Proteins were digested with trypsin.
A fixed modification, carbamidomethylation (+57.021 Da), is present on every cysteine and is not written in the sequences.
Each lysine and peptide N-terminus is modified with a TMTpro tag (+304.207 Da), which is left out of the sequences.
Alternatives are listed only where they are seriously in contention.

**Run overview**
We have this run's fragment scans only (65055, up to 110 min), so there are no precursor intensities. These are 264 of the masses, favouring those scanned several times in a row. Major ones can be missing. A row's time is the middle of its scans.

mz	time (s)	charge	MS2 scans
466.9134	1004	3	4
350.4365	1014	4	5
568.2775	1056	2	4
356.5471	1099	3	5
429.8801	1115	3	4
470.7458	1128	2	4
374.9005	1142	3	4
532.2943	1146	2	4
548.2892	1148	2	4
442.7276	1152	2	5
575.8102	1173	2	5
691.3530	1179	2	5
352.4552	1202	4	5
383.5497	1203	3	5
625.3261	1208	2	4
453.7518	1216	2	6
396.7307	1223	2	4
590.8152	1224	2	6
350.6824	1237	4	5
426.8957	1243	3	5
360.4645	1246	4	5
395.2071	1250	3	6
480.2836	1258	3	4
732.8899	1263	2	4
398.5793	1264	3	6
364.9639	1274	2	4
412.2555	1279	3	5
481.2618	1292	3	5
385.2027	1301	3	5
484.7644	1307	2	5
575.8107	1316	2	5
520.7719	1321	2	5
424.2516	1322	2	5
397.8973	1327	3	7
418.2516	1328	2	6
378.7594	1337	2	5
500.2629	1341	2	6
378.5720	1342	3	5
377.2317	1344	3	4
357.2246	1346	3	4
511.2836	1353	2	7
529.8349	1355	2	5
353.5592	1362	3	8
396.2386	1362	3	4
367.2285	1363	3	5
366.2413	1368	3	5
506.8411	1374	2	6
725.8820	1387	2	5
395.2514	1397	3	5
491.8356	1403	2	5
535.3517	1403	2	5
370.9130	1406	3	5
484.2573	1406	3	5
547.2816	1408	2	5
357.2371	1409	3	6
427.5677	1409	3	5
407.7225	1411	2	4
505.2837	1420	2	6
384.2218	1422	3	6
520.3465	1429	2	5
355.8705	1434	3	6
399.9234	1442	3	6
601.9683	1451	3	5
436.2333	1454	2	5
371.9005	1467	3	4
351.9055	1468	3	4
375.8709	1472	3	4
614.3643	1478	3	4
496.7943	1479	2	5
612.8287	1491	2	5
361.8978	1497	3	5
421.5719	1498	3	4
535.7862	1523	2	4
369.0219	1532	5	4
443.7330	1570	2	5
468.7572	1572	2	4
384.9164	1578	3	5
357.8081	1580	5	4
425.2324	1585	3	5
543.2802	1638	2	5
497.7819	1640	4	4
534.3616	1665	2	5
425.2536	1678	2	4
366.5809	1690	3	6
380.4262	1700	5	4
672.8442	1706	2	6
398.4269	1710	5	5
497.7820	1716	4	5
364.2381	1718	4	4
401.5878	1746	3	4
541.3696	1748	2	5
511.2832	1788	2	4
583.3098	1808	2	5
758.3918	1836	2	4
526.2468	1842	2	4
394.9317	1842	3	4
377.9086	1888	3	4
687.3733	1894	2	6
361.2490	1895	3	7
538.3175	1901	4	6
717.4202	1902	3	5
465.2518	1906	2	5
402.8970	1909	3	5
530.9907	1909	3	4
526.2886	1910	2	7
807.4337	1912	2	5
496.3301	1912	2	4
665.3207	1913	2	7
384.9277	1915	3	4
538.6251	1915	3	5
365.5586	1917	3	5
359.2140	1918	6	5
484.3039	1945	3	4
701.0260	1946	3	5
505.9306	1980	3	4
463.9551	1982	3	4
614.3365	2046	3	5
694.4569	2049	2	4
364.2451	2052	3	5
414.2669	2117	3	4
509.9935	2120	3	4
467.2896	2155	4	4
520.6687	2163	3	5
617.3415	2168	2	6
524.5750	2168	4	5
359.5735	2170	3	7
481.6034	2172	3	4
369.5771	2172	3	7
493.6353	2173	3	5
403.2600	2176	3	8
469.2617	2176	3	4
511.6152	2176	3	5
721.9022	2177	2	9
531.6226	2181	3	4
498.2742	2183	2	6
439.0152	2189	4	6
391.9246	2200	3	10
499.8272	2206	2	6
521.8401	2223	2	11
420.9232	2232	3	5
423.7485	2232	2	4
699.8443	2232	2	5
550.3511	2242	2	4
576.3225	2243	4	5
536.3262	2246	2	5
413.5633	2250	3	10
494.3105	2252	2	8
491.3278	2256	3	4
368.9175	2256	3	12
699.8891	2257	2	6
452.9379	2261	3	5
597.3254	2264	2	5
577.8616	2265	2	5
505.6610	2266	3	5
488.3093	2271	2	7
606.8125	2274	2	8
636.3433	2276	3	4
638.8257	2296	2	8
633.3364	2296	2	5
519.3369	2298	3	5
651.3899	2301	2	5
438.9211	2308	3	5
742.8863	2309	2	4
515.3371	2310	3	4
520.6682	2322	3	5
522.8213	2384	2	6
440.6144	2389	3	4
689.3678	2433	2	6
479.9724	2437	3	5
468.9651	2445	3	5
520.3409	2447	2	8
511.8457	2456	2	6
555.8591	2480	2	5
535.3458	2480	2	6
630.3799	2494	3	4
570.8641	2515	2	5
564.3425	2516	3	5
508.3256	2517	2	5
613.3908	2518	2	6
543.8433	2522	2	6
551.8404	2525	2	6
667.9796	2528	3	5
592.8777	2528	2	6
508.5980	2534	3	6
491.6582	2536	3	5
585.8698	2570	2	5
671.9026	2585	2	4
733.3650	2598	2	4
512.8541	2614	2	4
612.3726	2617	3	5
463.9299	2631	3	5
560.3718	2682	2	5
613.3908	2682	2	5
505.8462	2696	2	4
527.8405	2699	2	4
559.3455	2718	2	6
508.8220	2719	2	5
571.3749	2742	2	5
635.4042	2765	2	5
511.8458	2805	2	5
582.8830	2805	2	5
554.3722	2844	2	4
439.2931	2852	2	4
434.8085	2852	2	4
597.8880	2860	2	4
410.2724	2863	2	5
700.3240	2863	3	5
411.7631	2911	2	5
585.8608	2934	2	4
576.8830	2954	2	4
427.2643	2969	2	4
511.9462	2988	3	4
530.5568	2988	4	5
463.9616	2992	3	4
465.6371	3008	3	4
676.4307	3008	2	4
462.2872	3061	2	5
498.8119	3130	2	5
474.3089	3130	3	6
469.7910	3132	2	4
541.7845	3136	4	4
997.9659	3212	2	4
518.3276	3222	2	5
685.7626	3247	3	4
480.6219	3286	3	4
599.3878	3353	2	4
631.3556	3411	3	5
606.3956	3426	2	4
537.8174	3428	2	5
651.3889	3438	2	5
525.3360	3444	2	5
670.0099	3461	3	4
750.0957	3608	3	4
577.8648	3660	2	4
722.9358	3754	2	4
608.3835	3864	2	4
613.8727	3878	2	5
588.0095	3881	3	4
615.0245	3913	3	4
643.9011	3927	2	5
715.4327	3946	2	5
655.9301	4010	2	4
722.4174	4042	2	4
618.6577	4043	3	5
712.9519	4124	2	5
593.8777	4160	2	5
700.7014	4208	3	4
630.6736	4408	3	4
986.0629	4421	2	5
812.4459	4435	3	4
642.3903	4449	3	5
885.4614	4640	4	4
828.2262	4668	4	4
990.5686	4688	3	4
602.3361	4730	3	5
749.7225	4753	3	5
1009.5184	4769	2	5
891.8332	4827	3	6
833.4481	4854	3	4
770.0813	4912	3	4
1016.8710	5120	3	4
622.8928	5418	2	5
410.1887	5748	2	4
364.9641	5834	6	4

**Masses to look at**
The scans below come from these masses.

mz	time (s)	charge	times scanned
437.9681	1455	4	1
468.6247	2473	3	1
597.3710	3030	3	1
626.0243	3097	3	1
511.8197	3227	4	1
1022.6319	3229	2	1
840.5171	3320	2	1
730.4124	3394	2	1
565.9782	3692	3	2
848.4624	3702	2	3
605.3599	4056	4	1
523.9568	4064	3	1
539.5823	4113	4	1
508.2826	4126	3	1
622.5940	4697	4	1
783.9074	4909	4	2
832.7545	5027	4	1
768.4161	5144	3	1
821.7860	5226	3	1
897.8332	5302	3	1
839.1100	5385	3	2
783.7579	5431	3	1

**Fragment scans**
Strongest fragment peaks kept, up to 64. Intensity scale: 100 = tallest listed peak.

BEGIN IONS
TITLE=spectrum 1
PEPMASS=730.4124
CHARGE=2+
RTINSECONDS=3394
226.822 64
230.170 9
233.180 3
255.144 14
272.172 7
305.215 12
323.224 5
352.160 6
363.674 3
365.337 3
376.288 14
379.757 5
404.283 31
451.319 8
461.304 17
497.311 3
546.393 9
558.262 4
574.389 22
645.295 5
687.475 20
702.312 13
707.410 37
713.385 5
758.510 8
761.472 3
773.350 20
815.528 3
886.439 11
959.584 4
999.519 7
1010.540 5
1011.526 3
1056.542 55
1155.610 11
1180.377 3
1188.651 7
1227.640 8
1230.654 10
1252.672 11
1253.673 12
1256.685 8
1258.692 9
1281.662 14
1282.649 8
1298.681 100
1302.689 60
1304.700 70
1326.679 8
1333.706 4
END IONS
Peaks accounted for: y2-NH3 = 255.144; y2 = 272.172; whole tag = 305.215; a1 = 376.288; b1 = 404.283; b2 = 461.304; a3 = 546.393; y6 = 558.262; b3 = 574.389; y7 = 645.295; b4 = 687.475; y8 = 702.312; b5 = 758.510; y9 = 773.350; b6 = 815.528; y10 = 886.439; b8 = 959.584; y11 = 999.519; y12 = 1056.542; b11 = 1188.651
Putative peptide: VGLIAGSGGGS(+27.99)PR
Chance of being right: 0.85
Other possibilities: none in contention

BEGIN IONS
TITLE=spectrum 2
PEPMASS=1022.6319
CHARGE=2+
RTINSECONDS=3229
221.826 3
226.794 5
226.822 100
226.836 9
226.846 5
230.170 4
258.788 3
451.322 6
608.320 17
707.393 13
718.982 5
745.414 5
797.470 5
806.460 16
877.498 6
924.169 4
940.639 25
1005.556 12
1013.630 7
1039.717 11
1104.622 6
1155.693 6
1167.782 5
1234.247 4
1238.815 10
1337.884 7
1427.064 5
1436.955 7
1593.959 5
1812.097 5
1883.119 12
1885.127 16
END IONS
Peaks accounted for: y1 = 451.322; b3 = 608.320; b4 = 707.393; y8 2+ = 718.982; b10 2+ = 797.470; b5 = 806.460; b6 = 877.498; y3 = 940.639; b7 = 1005.556; precursor-H2O 2+ = 1013.630; y4 = 1039.717; b8 = 1104.622; y5 = 1167.782; y6 = 1238.815; y7 = 1337.884; y8 = 1436.955; b10 = 1593.959
Putative peptide: STDVVAQVGKK
Chance of being right: 0.99
Other possibilities: none in contention

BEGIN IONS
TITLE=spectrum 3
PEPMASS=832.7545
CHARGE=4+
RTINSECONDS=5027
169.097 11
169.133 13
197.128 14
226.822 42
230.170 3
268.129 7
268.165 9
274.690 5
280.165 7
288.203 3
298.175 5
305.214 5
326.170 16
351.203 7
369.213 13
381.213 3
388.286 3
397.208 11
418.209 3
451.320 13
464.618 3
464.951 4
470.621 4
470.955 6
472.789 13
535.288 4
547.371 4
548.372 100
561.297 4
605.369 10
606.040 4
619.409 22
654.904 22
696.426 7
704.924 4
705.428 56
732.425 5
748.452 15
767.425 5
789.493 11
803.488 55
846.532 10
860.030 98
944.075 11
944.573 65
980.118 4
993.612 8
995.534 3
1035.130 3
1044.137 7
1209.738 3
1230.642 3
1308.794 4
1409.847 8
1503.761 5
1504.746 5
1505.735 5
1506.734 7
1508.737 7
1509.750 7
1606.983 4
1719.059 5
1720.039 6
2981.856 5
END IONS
Peaks accounted for: int. PA = 169.097; int. PV-CO = 169.133; int. PV = 197.128; int. PAV = 268.165; y2 2+ = 274.690; int. VTP-H2O = 280.165; int. VTP = 298.175; whole tag = 305.214; int. PVE = 326.170; int. PAVT = 369.213; int. PVEA = 397.208; y1 = 451.320; y6 2+ = 472.789; y2 = 548.372; b5 2+ = 605.369; y3 = 619.409; b6 2+ = 654.904; b7-H2O 2+ = 696.426; b7 2+ = 705.428; y4 = 748.452; b9 2+ = 803.488; b10 2+ = 860.030; b12 2+ = 944.075; y6 = 944.573; b13 2+ = 993.612; b14-H2O 2+ = 1035.130; b14 2+ = 1044.137; b5 = 1209.738; b6 = 1308.794; b7 = 1409.847; b10 = 1719.059
Putative peptide: TEEIKVTPVIPAVTPSIPVEAPK
Chance of being right: 0.99
Other possibilities: none in contention

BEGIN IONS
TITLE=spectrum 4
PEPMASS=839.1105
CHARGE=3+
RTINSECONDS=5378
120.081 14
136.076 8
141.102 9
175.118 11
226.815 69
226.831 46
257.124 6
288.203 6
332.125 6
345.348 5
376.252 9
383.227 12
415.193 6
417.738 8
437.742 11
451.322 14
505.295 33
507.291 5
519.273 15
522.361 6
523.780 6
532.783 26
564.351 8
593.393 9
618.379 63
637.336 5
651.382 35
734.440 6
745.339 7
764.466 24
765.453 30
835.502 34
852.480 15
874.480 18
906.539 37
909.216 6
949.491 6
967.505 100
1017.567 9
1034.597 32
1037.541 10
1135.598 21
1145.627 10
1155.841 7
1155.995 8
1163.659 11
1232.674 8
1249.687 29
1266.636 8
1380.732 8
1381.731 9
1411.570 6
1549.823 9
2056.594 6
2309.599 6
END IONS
Peaks accounted for: immonium F = 120.081; immonium Y = 136.076; y1 = 175.118; int. QQ = 257.124; y2 = 288.203; b1 = 376.252; int. SQQA = 415.193; b2 = 505.295; y4 = 564.351; b3 = 618.379; y5 = 651.382; y6 = 764.466; b4 = 765.453; y7 = 835.502; b5 = 852.480; y8 = 906.539; b6 = 967.505; y9-NH3 = 1017.567; y9 = 1034.597; b8 = 1135.598; y10-NH3 = 1145.627; y11-NH3 = 1232.674; y11 = 1249.687; b9 = 1266.636; y12 = 1380.732; y12 M+1 = 1381.731
Putative peptide: AEIFSDPAMSQQAALSYLLR
Chance of being right: 0.99
Other possibilities: none in contention

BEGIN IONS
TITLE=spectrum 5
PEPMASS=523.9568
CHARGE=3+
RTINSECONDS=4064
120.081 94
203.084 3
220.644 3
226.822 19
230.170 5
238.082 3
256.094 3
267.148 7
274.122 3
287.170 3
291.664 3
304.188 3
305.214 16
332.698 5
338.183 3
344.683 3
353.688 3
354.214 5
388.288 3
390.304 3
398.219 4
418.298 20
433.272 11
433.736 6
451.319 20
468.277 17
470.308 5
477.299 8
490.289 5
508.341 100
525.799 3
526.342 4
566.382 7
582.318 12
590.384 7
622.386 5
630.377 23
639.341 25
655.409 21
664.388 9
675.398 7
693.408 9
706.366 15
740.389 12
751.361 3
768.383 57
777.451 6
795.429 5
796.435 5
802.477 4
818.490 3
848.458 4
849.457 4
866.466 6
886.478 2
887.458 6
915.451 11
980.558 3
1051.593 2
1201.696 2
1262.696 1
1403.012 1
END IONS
Peaks accounted for: immonium F = 120.081; whole tag = 305.214; y1 = 451.319; b1 = 468.277; y2 = 508.341; b2 = 582.318; b3 = 639.341; y3 = 655.409; a4 = 740.389; b4-NH3 = 751.361; b4 = 768.383; y4 = 802.477; a5 = 887.458; b5 = 915.451
Putative peptide: YNGEFFGK
Chance of being right: 0.99
Other possibilities: none in contention

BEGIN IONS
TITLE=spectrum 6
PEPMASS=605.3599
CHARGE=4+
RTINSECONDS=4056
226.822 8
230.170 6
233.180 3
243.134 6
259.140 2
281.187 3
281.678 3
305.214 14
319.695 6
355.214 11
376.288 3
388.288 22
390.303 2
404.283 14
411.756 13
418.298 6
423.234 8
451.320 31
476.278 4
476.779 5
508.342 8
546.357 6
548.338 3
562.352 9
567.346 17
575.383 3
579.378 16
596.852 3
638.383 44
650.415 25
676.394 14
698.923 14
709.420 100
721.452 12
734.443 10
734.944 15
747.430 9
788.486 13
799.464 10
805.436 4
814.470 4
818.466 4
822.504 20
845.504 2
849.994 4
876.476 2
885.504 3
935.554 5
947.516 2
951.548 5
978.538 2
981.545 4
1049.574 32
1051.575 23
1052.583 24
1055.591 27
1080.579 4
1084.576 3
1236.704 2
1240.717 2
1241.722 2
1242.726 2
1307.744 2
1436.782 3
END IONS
Peaks accounted for: int. IE = 243.134; y2-NH3 2+ = 281.678; whole tag = 305.214; a1 = 376.288; b1 = 404.283; y1 = 451.320; int. DK = 548.338; y2-NH3 = 562.352; b2 = 567.346; int. KAA = 575.383; y2 = 579.378; b3 = 638.383; y3 = 650.415; int. AGDK = 676.394; y8 2+ = 698.923; b4 = 709.420; y4 = 721.452; y9 2+ = 734.443; y9 2+ M+1 = 734.944; b5 = 822.504; b6 = 951.548
Putative peptide: VYAAIEAGDKAAAQK
Chance of being right: 0.99
Other possibilities: none in contention

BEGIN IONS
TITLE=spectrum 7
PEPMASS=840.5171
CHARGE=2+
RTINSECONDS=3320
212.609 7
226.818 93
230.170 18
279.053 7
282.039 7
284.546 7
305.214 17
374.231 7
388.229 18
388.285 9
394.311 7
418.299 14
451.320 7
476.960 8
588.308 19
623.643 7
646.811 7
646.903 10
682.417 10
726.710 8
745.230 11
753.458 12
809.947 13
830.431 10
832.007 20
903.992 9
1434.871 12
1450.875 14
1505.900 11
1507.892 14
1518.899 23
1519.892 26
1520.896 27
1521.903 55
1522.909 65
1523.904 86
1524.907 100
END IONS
Peaks accounted for: whole tag = 305.214; y4 = 388.229; b1 = 418.299; y6 = 588.308; b6 2+ = 646.903; b7 2+ = 682.417; b9 2+ = 753.458; y8 = 830.431; precursor-NH3 2+ = 832.007; b8 = 1434.871; b9 = 1505.900
Putative peptide: IKLEAEAAAR
Chance of being right: 0.99
Other possibilities: none in contention

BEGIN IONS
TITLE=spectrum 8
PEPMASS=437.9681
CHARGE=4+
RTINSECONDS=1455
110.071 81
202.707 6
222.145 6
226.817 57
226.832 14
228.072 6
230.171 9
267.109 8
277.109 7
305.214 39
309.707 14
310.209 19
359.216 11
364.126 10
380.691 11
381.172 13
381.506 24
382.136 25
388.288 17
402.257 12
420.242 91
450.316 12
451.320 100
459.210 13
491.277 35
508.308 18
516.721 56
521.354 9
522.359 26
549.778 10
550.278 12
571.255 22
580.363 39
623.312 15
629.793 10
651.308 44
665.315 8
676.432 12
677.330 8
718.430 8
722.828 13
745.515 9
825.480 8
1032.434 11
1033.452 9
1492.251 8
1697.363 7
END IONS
Peaks accounted for: immonium H = 110.071; int. HE = 267.109; whole tag = 305.214; y3 2+ = 359.216; int. HED-H2O = 364.126; int. HED = 382.136; b1 = 420.242; y1 = 451.320; b5 2+ = 459.210; b2 = 491.277; b6 2+ = 516.721; y6 2+ = 549.778; y6 2+ M+1 = 550.278; y2 = 580.363; a3 = 623.312; y7 2+ = 629.793; b3 = 651.308; y8 2+ = 665.315; b6 = 1032.434
Putative peptide: DACHEDHEK
Chance of being right: 0.99
Other possibilities: none in contention

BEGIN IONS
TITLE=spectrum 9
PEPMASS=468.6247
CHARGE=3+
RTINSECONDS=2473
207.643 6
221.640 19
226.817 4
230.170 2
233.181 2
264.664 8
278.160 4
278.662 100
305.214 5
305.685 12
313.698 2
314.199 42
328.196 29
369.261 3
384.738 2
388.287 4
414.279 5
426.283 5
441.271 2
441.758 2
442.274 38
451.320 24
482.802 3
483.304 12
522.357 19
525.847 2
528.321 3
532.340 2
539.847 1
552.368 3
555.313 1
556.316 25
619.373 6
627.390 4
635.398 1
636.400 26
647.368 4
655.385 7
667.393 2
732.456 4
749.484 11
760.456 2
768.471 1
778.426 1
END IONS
Peaks accounted for: b1 2+ = 221.640; b2 2+ = 278.662; whole tag = 305.214; b3 2+ = 328.196; b4 2+ = 384.738; a1 = 414.279; b5 2+ = 441.758; b1 = 442.274; y1 = 451.320; y2 = 522.357; a2 = 528.321; b2 = 556.316; y3-NH3 = 619.373; a3 = 627.390; y3 = 636.400; b3 = 655.385; y4-NH3 = 732.456; y4 = 749.484; b4 = 768.471
Putative peptide: HNVLNAK
Chance of being right: 0.99
Other possibilities: none in contention

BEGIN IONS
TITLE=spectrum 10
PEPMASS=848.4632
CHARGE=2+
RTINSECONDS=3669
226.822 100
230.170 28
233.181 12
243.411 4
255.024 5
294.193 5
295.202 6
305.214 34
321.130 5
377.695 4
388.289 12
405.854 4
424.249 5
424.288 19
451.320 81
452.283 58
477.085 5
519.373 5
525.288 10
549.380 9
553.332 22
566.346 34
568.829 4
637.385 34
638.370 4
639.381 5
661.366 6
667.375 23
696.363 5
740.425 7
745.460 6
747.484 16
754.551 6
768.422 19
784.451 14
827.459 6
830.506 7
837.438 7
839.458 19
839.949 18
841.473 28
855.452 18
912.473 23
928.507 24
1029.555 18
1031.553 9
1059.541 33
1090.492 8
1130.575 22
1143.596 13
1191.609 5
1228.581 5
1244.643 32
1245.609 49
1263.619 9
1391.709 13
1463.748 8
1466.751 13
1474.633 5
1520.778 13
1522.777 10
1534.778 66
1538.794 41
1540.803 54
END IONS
Peaks accounted for: whole tag = 305.214; a1 = 424.288; y1 = 451.320; b1 = 452.283; b2 = 553.332; y2 = 566.346; y3 = 637.385; a3 = 639.381; b3 = 667.375; a4 = 740.425; b4 = 768.422; y4 = 784.451; a5 = 827.459; b5-H2O = 837.438; precursor-H2O 2+ = 839.458; precursor-NH3 2+ = 839.949; y5 = 841.473; b5 = 855.452; b6 = 912.473; y6 = 928.507; y7 = 1029.555; a7 = 1031.553; b7 = 1059.541; b8 = 1130.575; y8 = 1143.596; b9-NH3 = 1228.581; y9 = 1244.643; b9 = 1245.609
Putative peptide: FTNTSGFAN(+0.98)K
Chance of being right: 0.99
Other possibilities: none in contention

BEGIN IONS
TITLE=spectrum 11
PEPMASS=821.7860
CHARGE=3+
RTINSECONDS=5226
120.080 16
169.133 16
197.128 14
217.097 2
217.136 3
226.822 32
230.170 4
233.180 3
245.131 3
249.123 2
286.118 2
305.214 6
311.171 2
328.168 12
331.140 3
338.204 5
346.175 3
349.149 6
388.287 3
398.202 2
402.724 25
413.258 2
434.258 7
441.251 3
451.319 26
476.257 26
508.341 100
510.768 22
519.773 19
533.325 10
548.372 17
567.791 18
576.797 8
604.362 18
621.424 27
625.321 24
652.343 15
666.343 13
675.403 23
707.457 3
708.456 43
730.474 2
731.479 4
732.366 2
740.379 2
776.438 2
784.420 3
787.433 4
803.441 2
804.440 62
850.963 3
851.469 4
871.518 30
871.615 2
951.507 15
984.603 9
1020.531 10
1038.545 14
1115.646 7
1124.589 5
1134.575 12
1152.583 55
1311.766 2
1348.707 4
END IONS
Peaks accounted for: immonium F = 120.080; int. PV-CO = 169.133; int. PV = 197.128; int. ML-CO = 217.136; int. ML = 245.131; whole tag = 305.214; int. NPV = 311.171; int. PVM = 328.168; int. FSN-H2O = 331.140; int. FSN = 349.149; int. SNPV = 398.202; b1 = 434.258; int. PVML = 441.251; y1 = 451.319; y2 = 508.341; b2 = 533.325; b3 = 604.362; y3 = 621.424; b4 = 675.403; y4 = 708.456; b5 = 804.440; y5 = 871.518; b6 = 951.507; y6 = 984.603; b7-H2O = 1020.531; b7 = 1038.545; y7 = 1115.646; a8 = 1124.589; b8-H2O = 1134.575; b8 = 1152.583; y9 = 1311.766; b10 = 1348.707
Putative peptide: EVAAEFSNPVMLYSIGK
Chance of being right: 0.99
Other possibilities: none in contention

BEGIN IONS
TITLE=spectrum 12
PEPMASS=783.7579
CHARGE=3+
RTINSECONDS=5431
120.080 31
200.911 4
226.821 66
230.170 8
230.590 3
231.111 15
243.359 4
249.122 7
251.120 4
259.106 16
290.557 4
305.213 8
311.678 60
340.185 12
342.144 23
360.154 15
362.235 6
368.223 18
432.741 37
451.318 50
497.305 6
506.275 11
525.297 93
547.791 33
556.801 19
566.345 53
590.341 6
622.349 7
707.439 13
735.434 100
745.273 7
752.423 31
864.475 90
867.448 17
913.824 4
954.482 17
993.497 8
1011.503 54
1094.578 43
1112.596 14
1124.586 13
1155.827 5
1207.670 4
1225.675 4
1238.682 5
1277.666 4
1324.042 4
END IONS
Peaks accounted for: immonium F = 120.080; int. FT-H2O = 231.111; int. FT = 249.122; whole tag = 305.213; int. PIE = 340.185; b1 = 362.235; y1 = 451.318; a2 = 497.305; b2 = 525.297; y2 = 566.345; b3 = 622.349; a4 = 707.439; b4 = 735.434; y3 = 752.423; b5 = 864.475; y4 = 867.448; y5 = 954.482; y6-H2O = 993.497; y6 = 1011.503; b7-H2O = 1094.578; b7 = 1112.596; y7 = 1124.586; b8-H2O = 1207.670; b8 = 1225.675
Putative peptide: GYPIEFTILGSDWDK
Chance of being right: 0.65
Other possibilities: GYPIEFTLLGSDWDK (prob. 0.35)

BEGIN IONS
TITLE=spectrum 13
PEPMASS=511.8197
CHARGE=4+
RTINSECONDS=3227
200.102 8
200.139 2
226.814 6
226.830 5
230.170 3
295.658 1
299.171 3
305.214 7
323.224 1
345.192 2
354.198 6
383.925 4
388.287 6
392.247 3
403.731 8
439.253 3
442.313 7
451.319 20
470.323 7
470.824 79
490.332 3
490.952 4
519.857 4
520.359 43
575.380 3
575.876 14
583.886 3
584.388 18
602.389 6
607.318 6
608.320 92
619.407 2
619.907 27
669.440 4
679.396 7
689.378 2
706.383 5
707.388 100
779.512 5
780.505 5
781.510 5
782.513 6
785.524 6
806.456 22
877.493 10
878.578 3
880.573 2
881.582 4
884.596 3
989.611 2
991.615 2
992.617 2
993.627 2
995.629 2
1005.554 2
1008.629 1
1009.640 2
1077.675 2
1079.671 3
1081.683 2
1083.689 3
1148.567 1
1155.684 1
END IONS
The same neutral mass as scan 2, in a different charge state and at about the same time. Recurring here: that scan's b3, b4, b5, b6, b7 and y1.
Peaks accounted for: int. AQ = 200.102; int. VAQ = 299.171; whole tag = 305.214; b1 = 392.247; y2 2+ = 442.313; y1 = 451.319; y3 2+ = 470.824; int. GK = 490.332; y4 2+ = 520.359; y5-NH3 2+ = 575.876; y5 2+ = 584.388; b3 = 608.320; y6 2+ = 619.907; y7 2+ = 669.440; a4 = 679.396; b4-H2O = 689.378; b4 = 707.388; b5 = 806.456; b6 = 877.493; b7 = 1005.554
Putative peptide: STDVVAQVGKK
Chance of being right: 0.99
Other possibilities: none in contention

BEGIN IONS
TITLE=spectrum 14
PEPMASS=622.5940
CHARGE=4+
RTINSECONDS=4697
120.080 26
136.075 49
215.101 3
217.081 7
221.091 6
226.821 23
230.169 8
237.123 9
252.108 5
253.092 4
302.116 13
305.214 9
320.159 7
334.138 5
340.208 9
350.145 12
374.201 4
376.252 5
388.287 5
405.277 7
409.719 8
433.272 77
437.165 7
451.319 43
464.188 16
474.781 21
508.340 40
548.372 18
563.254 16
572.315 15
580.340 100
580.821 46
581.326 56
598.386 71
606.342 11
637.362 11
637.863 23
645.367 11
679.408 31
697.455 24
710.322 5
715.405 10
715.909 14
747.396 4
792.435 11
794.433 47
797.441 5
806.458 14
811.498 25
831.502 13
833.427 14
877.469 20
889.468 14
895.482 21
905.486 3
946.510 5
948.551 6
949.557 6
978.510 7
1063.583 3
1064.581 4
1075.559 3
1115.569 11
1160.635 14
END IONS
Peaks accounted for: immonium F = 120.080; immonium Y = 136.075; int. VD = 215.101; int. DT = 217.081; int. YG = 221.091; int. HN = 252.108; int. DH = 253.092; whole tag = 305.214; int. YGV = 320.159; int. PDH = 350.145; a1 = 405.277; b1 = 433.272; int. DTYG = 437.165; y1 = 451.319; int. PDHN = 464.188; y5 2+ = 474.781; int. PDHNV = 563.254; b2 = 580.340; y7 2+ = 580.821; y7 2+ M+1 = 581.326; y2 = 598.386; y8 2+ = 637.362; b3 = 679.408; y3 = 697.455; int. PDHNVF = 710.322; y10 2+ = 715.405; y10 2+ M+1 = 715.909; b4 = 794.433; y4 = 811.498; b5-H2O = 877.469; b5 = 895.482; y5 = 948.551; y5 M+1 = 949.557; y6 = 1063.583; y6 M+1 = 1064.581; b7 = 1115.569; y7 = 1160.635
Putative peptide: QFVDTYGVIPDHNVFK
Chance of being right: 0.99
Other possibilities: none in contention
Further peaks fit a co-eluting peptide: AQENAAWFTALANR, 3+, precursor 623.00. Ions: y6 = 645.367; b4 = 747.396; y7 = 792.435; b6 = 889.468; y8 = 978.510

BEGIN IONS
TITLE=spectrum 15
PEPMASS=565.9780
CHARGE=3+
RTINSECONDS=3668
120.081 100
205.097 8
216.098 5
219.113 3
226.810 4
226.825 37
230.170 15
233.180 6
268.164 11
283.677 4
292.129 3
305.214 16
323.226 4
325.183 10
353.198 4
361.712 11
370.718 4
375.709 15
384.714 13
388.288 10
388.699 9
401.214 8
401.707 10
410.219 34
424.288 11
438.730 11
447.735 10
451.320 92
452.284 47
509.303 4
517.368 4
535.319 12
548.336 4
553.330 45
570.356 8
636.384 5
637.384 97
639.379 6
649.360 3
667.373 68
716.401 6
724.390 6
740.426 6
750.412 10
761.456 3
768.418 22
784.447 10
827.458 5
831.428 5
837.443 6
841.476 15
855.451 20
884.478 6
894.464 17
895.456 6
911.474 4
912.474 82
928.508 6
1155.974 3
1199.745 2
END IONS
The same neutral mass as scan 10, in a different charge state and at about the same time. Shared peaks include that scan's b4, b5, b6, y1, y3, y4, y5 and y6.
Peaks accounted for: immonium F = 120.081; int. GF = 205.097; int. TN = 216.098; int. FA = 219.113; y2 2+ = 283.677; int. SGF = 292.129; whole tag = 305.214; a1 = 424.288; y1 = 451.320; b1 = 452.284; b2-H2O = 535.319; y2-H2O = 548.336; b2 = 553.330; y3 = 637.384; a3 = 639.379; b3-H2O = 649.360; b3 = 667.373; a4 = 740.426; b4-H2O = 750.412; b4 = 768.418; y4 = 784.447; a5 = 827.458; b5-H2O = 837.443; y5 = 841.476; b5 = 855.451; a6 = 884.478; b6-H2O = 894.464; b6-NH3 = 895.456; y6-NH3 = 911.474; b6 = 912.474; y6 = 928.508
Putative peptide: FTNTSGFAN(+0.98)K
Chance of being right: 0.98
Other possibilities: none in contention

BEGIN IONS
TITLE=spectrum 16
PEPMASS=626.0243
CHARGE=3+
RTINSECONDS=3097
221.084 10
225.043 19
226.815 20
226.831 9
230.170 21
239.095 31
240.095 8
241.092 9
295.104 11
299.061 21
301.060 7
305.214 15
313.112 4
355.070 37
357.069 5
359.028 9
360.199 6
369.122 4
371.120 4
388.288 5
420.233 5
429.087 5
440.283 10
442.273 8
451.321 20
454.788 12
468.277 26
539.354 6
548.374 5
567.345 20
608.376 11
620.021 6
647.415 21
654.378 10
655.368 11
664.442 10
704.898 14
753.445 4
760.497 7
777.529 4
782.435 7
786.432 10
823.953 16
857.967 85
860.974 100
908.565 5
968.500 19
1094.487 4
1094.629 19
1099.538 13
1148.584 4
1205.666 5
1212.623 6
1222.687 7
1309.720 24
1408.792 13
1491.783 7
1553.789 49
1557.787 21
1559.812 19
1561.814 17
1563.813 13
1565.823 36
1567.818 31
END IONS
Peaks accounted for: whole tag = 305.214; a1 = 440.283; y5 2+ = 454.788; b1 = 468.277; a2 = 539.354; b2 = 567.345; precursor-H2O 3+ = 620.021; y3-NH3 = 647.415; b3 = 654.378; y9 2+ = 655.368; y3 = 664.442; y10 2+ = 704.898; y4-NH3 = 760.497; y4 = 777.529; b4 = 782.435; y5 = 908.565; b6 = 968.500; y7 = 1094.629; b7 = 1099.538; y8-NH3 = 1205.666; b8 = 1212.623; y8 = 1222.687; y9 = 1309.720; y10 = 1408.792
Putative peptide: YVSQGEMIGKR
Chance of being right: 0.99
Other possibilities: none in contention

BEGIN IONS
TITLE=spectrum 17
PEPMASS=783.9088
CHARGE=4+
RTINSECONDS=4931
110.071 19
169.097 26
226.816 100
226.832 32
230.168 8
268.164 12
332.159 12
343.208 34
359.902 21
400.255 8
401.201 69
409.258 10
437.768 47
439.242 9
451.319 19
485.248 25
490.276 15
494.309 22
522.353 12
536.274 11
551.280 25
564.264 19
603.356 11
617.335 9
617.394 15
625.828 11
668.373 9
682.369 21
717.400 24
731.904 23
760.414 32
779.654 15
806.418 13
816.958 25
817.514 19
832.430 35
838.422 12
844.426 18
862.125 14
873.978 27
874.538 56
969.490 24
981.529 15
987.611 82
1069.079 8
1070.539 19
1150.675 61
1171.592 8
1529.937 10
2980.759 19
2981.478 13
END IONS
Peaks accounted for: immonium H = 110.071; y3 = 343.208; b5 2+ = 439.242; y8 2+ = 485.248; y4 = 490.276; b2 = 551.280; y5 = 603.356; b8 2+ = 625.828; b9 2+ = 682.369; y6 = 717.400; b10 2+ = 731.904; b11 2+ = 760.414; precursor-NH3 4+ = 779.654; b12 2+ = 816.958; y7 = 832.430; b13 2+ = 873.978; y8 = 969.490; b15 2+ = 981.529; y9 = 1070.539; y10 = 1171.592
Putative peptide: MN(+0.98)GLREPFLVGINTNTTHDNLFPAR
Chance of being right: 0.95
Other possibilities: none in contention

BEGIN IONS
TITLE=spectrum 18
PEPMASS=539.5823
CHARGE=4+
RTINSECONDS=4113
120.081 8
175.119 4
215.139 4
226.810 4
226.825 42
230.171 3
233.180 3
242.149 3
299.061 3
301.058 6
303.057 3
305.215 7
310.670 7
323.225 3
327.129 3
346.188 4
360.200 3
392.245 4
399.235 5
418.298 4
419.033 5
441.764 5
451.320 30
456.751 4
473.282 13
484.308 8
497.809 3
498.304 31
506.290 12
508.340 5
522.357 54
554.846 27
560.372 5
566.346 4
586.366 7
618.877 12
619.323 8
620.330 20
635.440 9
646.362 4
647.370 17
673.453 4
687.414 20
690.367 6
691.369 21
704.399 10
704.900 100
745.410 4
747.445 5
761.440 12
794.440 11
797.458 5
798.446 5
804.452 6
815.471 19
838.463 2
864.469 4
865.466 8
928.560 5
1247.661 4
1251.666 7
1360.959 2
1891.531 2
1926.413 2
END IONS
Peaks accounted for: no ion series assigned
Putative peptide: no peptide assigned
Some peaks fit a peptide that may have been co-isolated: SNNALQTIINAR, 3+, precursor 540.31. Ions: y1 = 175.119; y3 = 360.200; y4 = 473.282; b2 = 506.290; y5 = 586.366; b3 = 620.330; y6 = 687.414; b4 = 691.369; b5 = 804.452; y7 = 815.471; y8 = 928.560

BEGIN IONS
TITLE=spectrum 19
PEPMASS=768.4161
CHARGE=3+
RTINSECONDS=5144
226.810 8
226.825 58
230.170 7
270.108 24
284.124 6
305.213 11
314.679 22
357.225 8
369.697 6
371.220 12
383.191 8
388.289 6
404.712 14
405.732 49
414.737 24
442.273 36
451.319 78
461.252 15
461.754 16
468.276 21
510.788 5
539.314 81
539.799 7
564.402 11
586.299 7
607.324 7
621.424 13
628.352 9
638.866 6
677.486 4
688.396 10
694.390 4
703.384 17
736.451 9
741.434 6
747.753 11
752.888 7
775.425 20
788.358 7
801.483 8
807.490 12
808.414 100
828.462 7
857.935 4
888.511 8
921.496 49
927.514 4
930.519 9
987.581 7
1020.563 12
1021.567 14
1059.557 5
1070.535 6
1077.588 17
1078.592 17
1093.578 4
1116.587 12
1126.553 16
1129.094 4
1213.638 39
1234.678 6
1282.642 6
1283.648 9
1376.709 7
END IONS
Peaks accounted for: int. PGE = 284.124; whole tag = 305.213; b2 2+ = 314.679; b3 2+ = 371.220; b4-H2O 2+ = 405.732; b4 2+ = 414.737; b1 = 442.273; y11 2+ = 607.324; b2 = 628.352; y6 = 688.396; b3 = 741.434; y7 = 801.483; b4 = 828.462; y8 = 930.519; y9 = 1059.557; y10 = 1116.587; y11 = 1213.638; y12 = 1376.709
Putative peptide: HWISVYPGEEISEALLR
Chance of being right: 0.99
Other possibilities: none in contention
Further peaks fit a co-eluting peptide: NAIGDIVSM(+15.99)FEANGLK, 3+, precursor 768.42. Ions: y1 = 451.319; y2 = 564.402; y3 = 621.424; b5 = 775.425; b6 = 888.511; b7 = 987.581

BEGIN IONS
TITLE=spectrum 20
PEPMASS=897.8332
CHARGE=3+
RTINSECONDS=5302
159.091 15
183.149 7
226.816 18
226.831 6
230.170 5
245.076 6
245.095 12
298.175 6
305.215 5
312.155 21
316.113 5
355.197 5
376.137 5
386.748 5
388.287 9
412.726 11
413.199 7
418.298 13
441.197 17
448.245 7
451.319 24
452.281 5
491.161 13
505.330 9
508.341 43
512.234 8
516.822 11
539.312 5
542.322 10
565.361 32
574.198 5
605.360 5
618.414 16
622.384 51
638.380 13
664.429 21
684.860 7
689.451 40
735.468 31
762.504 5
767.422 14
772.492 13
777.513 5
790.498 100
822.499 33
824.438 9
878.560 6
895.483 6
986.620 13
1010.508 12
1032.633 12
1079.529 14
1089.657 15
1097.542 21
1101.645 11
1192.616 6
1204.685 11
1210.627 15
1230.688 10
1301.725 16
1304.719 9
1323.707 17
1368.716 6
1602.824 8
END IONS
Peaks accounted for: immonium W = 159.091; int. DE = 245.076; int. TPV = 298.175; whole tag = 305.215; int. PVD = 312.155; int. DEA = 316.113; int. GPLS = 355.197; b1 = 418.298; int. PVDE = 441.197; y1 = 451.319; b2 = 505.330; y2 = 508.341; int. PVDEA = 512.234; y7 2+ = 516.822; y3-NH3 = 605.360; b3 = 618.414; y3 = 622.384; b4 = 689.451; y4 = 735.468; a5 = 762.504; b5-H2O = 772.492; b5 = 790.498; y5 = 822.499; b7 = 986.620; y7 = 1032.633; y8 = 1089.657; b8 = 1101.645; y9 = 1204.685; b9 = 1230.688; b10 = 1301.725; b12 = 1602.824
Putative peptide: LSLATPVDEAWDGPLSLNGK
Chance of being right: 0.99
Other possibilities: none in contention

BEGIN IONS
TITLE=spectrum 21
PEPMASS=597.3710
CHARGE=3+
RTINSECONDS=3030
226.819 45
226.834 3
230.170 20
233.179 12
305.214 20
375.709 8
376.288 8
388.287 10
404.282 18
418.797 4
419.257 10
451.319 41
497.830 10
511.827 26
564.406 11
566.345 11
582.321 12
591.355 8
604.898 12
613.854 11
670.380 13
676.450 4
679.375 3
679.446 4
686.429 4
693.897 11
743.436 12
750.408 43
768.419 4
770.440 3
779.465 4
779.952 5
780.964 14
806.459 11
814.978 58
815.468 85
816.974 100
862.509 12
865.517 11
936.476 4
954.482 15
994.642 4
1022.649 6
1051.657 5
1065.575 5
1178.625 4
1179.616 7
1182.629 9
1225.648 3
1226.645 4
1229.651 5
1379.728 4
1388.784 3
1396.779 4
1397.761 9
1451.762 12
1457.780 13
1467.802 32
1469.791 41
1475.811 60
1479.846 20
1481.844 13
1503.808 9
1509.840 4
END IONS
Peaks accounted for: whole tag = 305.214; b1 = 419.257; y1 = 451.319; y2 = 564.406; b2 = 582.321; y5 2+ = 604.898; b5 2+ = 613.854; b3 = 679.375; y6 2+ = 686.429
Putative peptide: NYPKDIK
Chance of being right: 0.90
Other possibilities: none in contention

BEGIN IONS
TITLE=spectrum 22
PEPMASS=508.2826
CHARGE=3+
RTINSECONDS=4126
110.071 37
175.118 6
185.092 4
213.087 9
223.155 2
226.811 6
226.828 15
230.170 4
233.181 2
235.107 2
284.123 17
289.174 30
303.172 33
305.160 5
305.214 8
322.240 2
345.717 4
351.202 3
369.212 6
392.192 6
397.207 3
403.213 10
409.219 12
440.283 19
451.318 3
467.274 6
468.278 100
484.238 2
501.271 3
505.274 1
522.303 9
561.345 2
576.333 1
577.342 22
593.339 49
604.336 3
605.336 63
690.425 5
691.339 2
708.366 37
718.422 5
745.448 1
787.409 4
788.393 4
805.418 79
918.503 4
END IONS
Peaks accounted for: immonium H = 110.071; y1 = 175.118; int. PD-CO = 185.092; int. PD = 213.087; int. SF = 235.107; int. PDA = 284.123; b2 2+ = 303.172; y2-NH3 = 305.160; whole tag = 305.214; y3-NH3 = 392.192; int. LPDA = 397.207; y7 2+ = 403.213; y3 = 409.219; a1 = 440.283; b1 = 468.278; int. PDAIS = 484.238; b6 2+ = 501.271; y4-NH3 = 505.274; y4 = 522.303; a2 = 577.342; y5 = 593.339; b2 = 605.336; a3 = 690.425; y6-NH3 = 691.339; y6 = 708.366; b3 = 718.422; y7-H2O = 787.409; y7-NH3 = 788.393; y7 = 805.418; y8 = 918.503
Putative peptide: YHLPDAISFR
Chance of being right: 0.99
Other possibilities: none in contention

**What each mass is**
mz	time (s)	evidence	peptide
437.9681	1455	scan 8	DACHEDHEK
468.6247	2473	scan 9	HNVLNAK
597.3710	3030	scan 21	NYPKDIK
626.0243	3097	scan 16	YVSQGEMIGKR
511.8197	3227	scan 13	STDVVAQVGKK
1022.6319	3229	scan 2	STDVVAQVGKK
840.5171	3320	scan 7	IKLEAEAAAR
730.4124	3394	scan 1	VGLIAGSGGGS(+27.99)PR
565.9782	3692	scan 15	FTNTSGFAN(+0.98)K
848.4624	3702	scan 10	FTNTSGFAN(+0.98)K
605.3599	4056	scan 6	VYAAIEAGDKAAAQK
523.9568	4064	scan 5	YNGEFFGK
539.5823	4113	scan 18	unassigned
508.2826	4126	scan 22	YHLPDAISFR
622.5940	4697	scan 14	QFVDTYGVIPDHNVFK
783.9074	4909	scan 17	MN(+0.98)GLREPFLVGINTNTTHDNLFPAR
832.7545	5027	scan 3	TEEIKVTPVIPAVTPSIPVEAPK
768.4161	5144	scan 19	HWISVYPGEEISEALLR
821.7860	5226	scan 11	EVAAEFSNPVMLYSIGK
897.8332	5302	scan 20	LSLATPVDEAWDGPLSLNGK
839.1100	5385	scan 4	AEIFSDPAMSQQAALSYLLR
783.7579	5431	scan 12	GYPIEFTILGSDWDK (I or L uncertain)